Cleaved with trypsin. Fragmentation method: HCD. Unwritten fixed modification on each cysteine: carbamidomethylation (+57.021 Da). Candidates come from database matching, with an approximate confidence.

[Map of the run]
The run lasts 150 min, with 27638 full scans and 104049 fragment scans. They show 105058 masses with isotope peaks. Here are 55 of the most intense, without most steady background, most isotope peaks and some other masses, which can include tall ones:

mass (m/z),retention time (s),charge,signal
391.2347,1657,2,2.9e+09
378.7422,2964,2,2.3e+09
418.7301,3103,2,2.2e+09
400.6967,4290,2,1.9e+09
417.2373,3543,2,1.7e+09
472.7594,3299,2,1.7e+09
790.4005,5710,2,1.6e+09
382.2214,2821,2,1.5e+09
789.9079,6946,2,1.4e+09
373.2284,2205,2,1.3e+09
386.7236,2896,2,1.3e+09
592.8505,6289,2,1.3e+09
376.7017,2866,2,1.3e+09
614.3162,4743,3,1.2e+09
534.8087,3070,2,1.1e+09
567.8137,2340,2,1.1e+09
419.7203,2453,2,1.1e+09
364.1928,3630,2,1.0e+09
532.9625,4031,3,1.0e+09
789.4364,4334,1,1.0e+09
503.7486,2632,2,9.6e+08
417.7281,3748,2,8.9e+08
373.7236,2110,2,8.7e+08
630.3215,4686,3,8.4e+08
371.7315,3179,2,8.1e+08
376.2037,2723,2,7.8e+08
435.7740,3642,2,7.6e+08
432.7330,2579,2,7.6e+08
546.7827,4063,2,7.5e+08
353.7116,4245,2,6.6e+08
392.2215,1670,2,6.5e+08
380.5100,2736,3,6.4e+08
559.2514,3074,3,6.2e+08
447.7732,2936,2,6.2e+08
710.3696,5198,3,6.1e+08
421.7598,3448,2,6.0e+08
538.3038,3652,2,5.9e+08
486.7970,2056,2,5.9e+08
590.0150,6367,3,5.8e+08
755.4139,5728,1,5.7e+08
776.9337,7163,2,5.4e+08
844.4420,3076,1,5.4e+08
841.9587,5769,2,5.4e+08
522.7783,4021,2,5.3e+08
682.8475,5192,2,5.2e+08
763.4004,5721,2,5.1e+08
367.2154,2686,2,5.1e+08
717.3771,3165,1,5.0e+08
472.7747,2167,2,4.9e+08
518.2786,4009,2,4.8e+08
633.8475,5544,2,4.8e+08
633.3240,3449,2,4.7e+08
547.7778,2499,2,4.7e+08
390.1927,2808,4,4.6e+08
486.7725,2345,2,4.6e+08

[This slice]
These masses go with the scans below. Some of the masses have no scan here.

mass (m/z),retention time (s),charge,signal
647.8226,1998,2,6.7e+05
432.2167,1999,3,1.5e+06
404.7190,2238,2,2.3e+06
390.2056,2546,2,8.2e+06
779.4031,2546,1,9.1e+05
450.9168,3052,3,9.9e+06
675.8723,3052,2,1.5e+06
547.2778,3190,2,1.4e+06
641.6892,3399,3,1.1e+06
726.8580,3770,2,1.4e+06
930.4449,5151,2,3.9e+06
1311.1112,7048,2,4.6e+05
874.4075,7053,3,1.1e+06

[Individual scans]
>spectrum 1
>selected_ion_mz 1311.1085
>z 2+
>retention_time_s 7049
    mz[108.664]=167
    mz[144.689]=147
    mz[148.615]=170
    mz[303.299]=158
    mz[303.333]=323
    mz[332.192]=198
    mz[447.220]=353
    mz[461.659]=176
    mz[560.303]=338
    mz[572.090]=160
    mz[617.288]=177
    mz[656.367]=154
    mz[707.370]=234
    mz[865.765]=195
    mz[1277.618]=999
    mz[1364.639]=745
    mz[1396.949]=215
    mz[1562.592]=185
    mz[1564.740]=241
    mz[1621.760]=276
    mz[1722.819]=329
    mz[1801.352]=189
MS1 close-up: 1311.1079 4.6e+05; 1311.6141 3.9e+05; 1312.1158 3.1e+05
Top candidate: YLDTTSSMTGSLSPCAELFIDGQK - fairly high
Marked peaks:
332.192,y3
447.220,y4
560.303,y5
707.370,y6
1277.618,y11
1364.639,y12
1564.740,y14
1621.760,y15
1722.819,y16

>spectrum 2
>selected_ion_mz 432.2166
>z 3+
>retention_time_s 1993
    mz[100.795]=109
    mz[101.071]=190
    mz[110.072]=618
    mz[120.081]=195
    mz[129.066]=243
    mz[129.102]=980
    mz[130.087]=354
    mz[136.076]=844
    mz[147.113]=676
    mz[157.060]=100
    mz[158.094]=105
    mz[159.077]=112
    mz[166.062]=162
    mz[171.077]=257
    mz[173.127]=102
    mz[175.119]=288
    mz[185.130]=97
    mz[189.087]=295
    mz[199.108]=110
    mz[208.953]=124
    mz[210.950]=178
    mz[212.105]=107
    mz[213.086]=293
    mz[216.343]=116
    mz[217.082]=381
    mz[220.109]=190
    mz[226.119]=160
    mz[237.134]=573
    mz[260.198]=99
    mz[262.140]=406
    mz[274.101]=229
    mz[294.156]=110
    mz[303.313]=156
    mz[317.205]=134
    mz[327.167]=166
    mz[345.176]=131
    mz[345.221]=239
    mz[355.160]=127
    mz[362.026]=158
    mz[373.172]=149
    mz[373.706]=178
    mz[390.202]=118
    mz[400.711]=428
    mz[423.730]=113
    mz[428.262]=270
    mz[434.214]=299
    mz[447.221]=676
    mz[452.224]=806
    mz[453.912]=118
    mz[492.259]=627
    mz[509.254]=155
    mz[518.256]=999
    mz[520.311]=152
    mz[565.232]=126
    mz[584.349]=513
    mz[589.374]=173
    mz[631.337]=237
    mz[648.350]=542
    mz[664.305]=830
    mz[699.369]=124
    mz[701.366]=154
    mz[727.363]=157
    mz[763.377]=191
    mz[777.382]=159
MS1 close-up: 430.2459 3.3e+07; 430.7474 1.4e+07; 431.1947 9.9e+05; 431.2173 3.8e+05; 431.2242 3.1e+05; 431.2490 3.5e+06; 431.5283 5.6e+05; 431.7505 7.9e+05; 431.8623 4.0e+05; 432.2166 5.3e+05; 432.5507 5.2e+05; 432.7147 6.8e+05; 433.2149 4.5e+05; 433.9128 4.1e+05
Top candidate: VHGSAPDIAGQDK - high
Marked peaks:
147.113,y1
262.140,y2
390.202,y3
447.221,y4
518.256,y5
631.337,y6
237.134,b2
294.156,b3
452.224,b5
664.305,b7
777.382,b8
129.102,y1-H2O
130.087,y1-NH3
373.172,y3-NH3
434.214,b5-H2O
101.071,Imm-Q
110.072,Imm-H

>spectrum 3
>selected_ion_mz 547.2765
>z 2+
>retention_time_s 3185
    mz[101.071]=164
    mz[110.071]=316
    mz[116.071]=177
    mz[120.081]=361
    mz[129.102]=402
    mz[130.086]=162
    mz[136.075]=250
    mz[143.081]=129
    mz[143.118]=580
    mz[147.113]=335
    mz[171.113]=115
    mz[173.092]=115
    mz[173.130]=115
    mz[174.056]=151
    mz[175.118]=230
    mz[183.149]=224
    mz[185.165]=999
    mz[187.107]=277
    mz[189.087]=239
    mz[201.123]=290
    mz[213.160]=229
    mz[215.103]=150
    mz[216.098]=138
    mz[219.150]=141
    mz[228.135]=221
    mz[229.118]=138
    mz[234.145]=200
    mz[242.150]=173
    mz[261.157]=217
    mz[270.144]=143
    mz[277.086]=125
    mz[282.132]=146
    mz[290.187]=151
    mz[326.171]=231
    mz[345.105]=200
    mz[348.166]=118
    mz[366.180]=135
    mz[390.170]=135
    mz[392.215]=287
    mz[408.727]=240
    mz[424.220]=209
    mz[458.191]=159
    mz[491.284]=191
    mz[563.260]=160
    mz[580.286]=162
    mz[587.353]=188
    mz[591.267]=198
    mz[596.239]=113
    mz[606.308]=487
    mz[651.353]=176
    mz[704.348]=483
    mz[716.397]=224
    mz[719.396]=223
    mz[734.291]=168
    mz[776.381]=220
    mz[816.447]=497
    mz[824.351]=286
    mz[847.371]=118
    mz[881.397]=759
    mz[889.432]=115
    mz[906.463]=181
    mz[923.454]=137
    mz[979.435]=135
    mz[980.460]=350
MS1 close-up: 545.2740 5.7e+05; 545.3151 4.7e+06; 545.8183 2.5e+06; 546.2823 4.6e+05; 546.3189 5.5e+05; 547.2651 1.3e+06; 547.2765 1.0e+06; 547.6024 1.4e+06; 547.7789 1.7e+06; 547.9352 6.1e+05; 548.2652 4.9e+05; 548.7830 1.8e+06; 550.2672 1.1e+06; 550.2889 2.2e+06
Top candidate: IVDDNLYNK - fairly high
Marked peaks:
147.113,y1
261.157,y2
424.220,y3
651.353,y5
326.171,y5²⁺
881.397,y7
980.460,y8
213.160,b2
129.102,y1-H2O
130.086,y1-NH3
185.165,a2
345.105,int(DDN)
458.191,int(DDNL)
136.075,Imm-Y

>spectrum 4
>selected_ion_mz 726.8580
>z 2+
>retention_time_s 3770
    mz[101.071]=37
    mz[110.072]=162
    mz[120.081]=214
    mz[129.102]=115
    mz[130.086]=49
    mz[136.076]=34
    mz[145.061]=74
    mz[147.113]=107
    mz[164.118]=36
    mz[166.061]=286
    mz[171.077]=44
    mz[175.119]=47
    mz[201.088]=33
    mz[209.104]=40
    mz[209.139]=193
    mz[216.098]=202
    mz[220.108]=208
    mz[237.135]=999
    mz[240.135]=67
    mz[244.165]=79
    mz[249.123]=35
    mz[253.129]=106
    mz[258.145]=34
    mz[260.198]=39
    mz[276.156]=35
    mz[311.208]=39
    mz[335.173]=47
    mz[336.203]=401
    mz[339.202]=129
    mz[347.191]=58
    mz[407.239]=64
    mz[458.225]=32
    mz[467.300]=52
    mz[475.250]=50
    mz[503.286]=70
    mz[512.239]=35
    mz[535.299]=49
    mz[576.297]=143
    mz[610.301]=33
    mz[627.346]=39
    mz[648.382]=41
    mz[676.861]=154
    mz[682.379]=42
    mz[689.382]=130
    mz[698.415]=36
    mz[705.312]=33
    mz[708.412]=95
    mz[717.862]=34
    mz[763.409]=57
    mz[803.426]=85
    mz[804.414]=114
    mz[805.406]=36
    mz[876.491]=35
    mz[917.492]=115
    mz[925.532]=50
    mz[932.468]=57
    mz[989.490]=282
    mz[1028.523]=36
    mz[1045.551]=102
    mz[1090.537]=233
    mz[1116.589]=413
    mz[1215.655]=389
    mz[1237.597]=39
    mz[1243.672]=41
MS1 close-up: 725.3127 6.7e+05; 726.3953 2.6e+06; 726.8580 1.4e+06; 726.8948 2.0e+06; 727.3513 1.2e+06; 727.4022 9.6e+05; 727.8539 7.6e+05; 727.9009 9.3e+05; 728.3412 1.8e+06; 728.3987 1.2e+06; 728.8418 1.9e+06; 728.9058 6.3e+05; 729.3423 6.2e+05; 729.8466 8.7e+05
Top candidate: SGAFTGENSVDQIK - fairly high
Marked peaks:
147.113,y1
260.198,y2
503.286,y4
689.382,y6
803.426,y7
932.468,y8
989.490,y9
1090.537,y10
1237.597,y11
145.061,b2
216.098,b3
129.102,y1-H2O
130.086,y1-NH3
458.225,y8-NH3²⁺
610.301,y11-H2O²⁺
101.071,Imm-Q
120.081,Imm-F

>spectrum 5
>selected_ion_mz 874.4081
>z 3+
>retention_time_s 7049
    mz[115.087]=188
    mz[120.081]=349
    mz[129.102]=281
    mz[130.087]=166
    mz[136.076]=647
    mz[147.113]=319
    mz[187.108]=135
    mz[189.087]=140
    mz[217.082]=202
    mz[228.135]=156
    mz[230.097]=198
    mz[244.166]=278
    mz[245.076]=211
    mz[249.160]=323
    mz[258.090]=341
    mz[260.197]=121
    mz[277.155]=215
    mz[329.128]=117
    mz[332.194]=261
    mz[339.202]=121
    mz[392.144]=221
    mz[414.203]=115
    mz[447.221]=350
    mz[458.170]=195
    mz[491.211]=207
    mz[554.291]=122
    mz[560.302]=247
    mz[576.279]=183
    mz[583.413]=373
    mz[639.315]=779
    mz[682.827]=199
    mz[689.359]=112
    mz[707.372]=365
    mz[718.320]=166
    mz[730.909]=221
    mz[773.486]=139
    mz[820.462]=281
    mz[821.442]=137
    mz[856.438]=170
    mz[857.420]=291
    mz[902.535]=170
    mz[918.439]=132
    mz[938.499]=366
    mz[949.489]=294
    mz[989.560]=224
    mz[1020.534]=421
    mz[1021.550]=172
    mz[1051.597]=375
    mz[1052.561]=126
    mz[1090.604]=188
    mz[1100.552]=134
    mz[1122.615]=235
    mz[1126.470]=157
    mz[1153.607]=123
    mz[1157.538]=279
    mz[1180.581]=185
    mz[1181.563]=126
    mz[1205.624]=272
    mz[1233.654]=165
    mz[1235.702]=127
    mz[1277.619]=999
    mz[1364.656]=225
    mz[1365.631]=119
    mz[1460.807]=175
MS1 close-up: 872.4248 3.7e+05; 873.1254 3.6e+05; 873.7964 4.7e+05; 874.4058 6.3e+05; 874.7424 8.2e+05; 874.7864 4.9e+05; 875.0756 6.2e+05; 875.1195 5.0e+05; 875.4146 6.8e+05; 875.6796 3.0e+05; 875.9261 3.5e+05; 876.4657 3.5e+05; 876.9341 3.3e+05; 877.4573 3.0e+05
Same neutral mass as scan 1, at another charge and at about the same time. Recurring here: that scan's y3, y4, y5, y6, y11 and y12.
Top candidate: YLDTTSSMTGSLSPCAELFIDGQK - high
Marked peaks:
147.113,y1
332.194,y3
447.221,y4
560.302,y5
707.372,y6
820.462,y7
949.489,y8
1020.534,y9
1180.581,y10
1277.619,y11
639.315,y11²⁺
1364.656,y12
682.827,y12²⁺
277.155,b2
129.102,y1-H2O
130.087,y1-NH3
689.359,y6-H2O
918.439,y17-H2O²⁺
1126.470,b11-H2O
249.160,a2
189.087,int(TS)
217.082,int(DT)
230.097,int(PC-CO)
258.090,int(PC)
329.128,int(PCA)
458.170,int(PCAE)
718.320,int(PCAELF)
120.081,Imm-F
136.076,Imm-Y

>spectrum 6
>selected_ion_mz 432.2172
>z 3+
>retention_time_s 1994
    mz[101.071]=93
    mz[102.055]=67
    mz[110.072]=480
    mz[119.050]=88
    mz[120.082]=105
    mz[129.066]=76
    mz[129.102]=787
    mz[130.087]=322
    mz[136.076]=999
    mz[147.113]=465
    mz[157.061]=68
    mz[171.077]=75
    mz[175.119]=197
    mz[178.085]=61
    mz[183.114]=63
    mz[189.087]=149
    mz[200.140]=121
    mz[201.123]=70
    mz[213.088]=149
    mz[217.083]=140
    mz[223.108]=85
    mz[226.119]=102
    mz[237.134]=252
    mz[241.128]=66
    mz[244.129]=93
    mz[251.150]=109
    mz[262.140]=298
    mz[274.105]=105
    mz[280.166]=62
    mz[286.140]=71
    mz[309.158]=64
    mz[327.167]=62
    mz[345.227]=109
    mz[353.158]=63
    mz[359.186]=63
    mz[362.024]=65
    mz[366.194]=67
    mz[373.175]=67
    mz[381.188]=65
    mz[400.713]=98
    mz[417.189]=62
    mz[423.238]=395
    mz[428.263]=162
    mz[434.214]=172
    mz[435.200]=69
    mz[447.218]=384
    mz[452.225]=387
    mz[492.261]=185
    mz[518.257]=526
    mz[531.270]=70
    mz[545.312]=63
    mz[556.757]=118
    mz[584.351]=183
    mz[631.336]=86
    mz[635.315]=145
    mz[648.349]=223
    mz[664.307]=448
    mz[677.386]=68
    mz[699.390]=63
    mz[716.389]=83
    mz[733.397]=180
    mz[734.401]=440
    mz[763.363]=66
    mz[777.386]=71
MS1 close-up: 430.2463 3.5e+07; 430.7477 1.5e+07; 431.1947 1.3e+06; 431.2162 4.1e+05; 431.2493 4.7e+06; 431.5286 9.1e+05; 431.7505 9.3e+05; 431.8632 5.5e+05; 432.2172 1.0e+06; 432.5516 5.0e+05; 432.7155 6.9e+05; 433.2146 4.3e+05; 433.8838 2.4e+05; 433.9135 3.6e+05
Same precursor as scan 2 and at about the same time. The peaks in common include scan 2's b5, b7, b8, y1, y2, y4, y5 and y6.
Top candidate: VHGSAPDIAGQDK - high
Marked peaks:
147.113,y1
262.140,y2
447.218,y4
518.257,y5
631.336,y6
237.134,b2
381.188,b4
452.225,b5
664.307,b7
777.386,b8
129.102,y1-H2O
130.087,y1-NH3
244.129,y2-H2O
373.175,y3-NH3
434.214,b5-H2O
531.270,b6-H2O
353.158,int(HGSA)
101.071,Imm-Q
110.072,Imm-H

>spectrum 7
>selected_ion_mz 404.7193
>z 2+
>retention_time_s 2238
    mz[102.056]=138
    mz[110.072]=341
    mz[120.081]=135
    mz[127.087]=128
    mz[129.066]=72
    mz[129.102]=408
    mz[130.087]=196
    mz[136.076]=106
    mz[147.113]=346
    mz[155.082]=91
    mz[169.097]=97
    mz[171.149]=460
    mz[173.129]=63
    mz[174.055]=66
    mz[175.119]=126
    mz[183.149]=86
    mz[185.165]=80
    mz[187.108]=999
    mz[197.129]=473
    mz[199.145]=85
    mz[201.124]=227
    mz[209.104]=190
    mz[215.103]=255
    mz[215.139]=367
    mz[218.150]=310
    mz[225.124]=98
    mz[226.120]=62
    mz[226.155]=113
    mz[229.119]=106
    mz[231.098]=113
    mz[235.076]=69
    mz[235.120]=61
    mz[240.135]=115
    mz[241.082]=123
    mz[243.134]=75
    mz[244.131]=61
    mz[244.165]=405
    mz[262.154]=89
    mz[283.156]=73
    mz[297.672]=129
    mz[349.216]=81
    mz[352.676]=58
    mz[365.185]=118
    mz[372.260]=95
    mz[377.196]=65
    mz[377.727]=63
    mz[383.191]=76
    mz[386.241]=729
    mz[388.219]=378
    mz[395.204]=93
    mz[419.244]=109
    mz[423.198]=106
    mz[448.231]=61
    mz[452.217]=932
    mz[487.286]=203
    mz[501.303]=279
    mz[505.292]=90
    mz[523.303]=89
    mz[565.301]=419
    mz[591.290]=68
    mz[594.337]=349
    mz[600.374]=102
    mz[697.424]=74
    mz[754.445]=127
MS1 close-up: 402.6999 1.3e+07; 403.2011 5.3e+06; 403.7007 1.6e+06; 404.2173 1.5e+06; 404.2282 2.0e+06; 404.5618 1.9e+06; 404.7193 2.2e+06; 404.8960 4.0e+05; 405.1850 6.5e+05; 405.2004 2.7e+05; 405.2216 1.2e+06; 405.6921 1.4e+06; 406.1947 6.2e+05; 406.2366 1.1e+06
Top candidate: DVAHPAAK - fairly high
Marked peaks:
147.113,y1
218.150,y2
386.241,y4
523.303,y5
262.154,y5²⁺
594.337,y6
297.672,y6²⁺
215.103,b2
423.198,b4
591.290,b6
129.102,y1-H2O
130.087,y1-NH3
201.124,y2-NH3
187.108,a2
395.204,a4
240.135,int(PAA)
377.196,int(AHPA)
110.072,Imm-H

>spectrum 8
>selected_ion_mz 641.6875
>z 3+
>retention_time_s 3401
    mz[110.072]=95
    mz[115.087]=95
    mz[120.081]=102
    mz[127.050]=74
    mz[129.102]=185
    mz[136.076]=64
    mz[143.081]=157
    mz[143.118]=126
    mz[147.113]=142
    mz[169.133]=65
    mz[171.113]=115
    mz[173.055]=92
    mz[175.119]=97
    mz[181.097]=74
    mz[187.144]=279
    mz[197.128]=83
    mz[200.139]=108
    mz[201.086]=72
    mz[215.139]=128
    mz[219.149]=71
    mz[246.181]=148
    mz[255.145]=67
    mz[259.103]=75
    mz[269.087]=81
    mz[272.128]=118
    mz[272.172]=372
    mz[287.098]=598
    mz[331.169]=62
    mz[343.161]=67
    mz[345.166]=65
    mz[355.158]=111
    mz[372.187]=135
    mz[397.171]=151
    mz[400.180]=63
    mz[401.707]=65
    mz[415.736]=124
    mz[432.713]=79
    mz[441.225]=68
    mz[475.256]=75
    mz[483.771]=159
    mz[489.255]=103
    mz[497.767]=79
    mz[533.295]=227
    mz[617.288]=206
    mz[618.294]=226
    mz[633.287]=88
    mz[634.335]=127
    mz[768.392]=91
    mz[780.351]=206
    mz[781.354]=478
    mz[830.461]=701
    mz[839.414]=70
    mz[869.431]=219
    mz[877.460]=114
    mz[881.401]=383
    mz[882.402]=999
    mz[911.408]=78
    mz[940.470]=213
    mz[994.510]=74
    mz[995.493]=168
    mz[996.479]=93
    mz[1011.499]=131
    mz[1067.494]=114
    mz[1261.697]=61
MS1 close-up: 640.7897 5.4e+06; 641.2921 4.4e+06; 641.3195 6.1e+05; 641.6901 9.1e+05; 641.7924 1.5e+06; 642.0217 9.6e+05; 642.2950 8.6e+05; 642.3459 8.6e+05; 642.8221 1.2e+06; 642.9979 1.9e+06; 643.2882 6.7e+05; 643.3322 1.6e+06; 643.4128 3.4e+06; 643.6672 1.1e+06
Top candidate: TPQKPSQNLVPVTPSTTK - fairly high
Marked peaks:
147.113,y1
533.295,y5
634.335,y6
830.461,y8
415.736,y8²⁺
441.225,b8²⁺
497.767,b9²⁺
129.102,y1-H2O
181.097,b2-H2O
432.713,b8-NH3²⁺
489.255,b9-NH3²⁺
171.113,a2

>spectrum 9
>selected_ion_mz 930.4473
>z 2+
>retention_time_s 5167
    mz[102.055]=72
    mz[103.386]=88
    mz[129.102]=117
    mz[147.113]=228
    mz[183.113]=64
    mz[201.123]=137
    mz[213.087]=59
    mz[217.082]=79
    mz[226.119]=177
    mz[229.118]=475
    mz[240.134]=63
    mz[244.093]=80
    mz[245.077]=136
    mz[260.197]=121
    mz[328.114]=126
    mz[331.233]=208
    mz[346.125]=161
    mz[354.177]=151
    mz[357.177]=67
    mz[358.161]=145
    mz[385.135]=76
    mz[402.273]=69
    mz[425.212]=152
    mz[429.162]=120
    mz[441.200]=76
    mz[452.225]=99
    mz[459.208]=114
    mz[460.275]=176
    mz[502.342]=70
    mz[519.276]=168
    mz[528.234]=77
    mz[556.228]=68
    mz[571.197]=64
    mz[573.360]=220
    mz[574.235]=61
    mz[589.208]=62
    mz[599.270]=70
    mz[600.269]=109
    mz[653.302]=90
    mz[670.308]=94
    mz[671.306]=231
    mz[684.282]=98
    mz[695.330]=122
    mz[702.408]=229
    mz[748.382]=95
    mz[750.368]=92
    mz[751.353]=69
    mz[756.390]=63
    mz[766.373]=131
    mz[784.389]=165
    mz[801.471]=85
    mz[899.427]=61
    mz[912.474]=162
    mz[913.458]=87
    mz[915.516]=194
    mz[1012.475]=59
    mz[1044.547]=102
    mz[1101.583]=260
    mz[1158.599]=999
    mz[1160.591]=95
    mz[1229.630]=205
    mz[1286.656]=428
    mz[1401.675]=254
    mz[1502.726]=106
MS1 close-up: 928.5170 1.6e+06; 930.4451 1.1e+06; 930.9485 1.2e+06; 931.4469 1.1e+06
Top candidate: LDETDGAGGENVELEALK - high
Marked peaks:
147.113,y1
260.197,y2
331.233,y3
460.275,y4
573.360,y5
702.408,y6
801.471,y7
915.516,y8
1044.547,y9
1101.583,y10
1158.599,y11
1229.630,y12
1286.656,y13
1401.675,y14
1502.726,y15
229.118,b2
358.161,b3
459.208,b4
574.235,b5
129.102,y1-H2O
441.200,b4-H2O
556.228,b5-H2O
684.282,b7-H2O
201.123,a2
217.082,int(TD)
244.093,int(EN)
245.077,int(DE)
328.114,int(DET-H2O)
346.125,int(DET)
102.055,Imm-E

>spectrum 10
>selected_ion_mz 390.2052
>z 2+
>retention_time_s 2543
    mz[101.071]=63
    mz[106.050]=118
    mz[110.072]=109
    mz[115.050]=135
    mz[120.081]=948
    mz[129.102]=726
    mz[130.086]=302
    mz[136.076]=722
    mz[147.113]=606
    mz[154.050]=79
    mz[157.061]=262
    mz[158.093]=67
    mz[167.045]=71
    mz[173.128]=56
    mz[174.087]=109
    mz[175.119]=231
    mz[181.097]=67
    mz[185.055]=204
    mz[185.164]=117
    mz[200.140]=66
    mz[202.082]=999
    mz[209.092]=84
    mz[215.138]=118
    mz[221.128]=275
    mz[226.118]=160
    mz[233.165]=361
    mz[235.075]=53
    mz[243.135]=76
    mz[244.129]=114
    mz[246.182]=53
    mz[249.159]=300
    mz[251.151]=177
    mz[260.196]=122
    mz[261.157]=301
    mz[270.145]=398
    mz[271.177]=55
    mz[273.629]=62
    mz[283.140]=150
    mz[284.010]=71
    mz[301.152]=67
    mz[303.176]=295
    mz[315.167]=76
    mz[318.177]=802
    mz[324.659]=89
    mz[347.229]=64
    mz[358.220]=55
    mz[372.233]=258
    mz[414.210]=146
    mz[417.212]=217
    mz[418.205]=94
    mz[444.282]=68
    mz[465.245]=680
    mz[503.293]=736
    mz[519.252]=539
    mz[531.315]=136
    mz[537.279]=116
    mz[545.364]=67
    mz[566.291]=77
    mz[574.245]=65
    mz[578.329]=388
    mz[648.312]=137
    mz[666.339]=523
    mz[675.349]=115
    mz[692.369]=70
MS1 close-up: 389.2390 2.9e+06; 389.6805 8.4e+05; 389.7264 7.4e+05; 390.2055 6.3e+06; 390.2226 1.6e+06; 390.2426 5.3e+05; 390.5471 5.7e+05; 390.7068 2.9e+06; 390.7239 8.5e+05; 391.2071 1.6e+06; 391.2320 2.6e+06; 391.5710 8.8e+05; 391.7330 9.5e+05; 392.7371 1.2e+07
Top candidate: SNLFGNK - high
Marked peaks:
147.113,y1
261.157,y2
318.177,y3
465.245,y4
578.329,y5
692.369,y6
202.082,b2
315.167,b3
519.252,b5
129.102,y1-H2O
130.086,y1-NH3
244.129,y2-NH3
301.152,y3-NH3
675.349,y6-NH3
185.055,b2-NH3
174.087,a2
120.081,Imm-F

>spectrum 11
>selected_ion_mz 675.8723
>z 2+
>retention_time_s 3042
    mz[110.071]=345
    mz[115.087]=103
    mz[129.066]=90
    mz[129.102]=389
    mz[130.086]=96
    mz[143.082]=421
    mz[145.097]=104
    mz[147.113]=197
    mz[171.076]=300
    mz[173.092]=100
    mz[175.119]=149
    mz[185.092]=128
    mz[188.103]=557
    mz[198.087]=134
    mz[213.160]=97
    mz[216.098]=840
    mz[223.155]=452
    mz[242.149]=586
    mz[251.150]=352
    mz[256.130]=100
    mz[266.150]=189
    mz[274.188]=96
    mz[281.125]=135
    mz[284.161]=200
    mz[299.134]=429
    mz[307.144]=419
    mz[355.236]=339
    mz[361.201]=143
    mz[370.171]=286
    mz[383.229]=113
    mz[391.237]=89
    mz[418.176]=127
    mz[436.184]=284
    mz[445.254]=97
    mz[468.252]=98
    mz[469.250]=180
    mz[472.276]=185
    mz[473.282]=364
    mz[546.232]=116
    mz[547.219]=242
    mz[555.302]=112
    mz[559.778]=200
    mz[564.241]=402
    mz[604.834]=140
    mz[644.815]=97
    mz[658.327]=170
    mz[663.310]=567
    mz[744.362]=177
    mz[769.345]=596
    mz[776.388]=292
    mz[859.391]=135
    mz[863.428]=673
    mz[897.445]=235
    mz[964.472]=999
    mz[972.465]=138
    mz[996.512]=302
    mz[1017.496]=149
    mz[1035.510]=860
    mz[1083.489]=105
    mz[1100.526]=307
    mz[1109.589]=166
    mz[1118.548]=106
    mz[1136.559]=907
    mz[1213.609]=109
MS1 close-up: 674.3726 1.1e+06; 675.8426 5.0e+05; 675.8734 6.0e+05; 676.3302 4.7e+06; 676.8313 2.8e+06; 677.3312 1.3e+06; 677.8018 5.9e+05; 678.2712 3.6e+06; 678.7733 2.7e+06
Top candidate: [+43.0058]-VVIVKPHDEGSK - fairly high
Marked peaks:
147.113,y1
769.345,y7
897.445,y8
996.512,y9
1109.589,y10
555.302,y10²⁺
604.834,y11²⁺
143.082,b1
242.149,b2
355.236,b3
129.102,y1-H2O
130.086,y1-NH3
115.087,a1
110.071,Imm-H

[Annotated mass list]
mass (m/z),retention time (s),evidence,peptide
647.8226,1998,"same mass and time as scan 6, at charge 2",VHGSAPDIAGQDK
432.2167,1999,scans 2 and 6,VHGSAPDIAGQDK
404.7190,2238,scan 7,DVAHPAAK
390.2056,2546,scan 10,SNLFGNK
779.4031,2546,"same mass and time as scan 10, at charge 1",SNLFGNK
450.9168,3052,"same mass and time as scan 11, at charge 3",[+43.0058]-VVIVKPHDEGSK
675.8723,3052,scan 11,[+43.0058]-VVIVKPHDEGSK
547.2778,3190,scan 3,IVDDNLYNK
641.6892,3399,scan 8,TPQKPSQNLVPVTPSTTK
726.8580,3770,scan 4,SGAFTGENSVDQIK
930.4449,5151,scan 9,LDETDGAGGENVELEALK
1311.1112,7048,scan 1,YLDTTSSMTGSLSPCAELFIDGQK
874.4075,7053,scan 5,YLDTTSSMTGSLSPCAELFIDGQK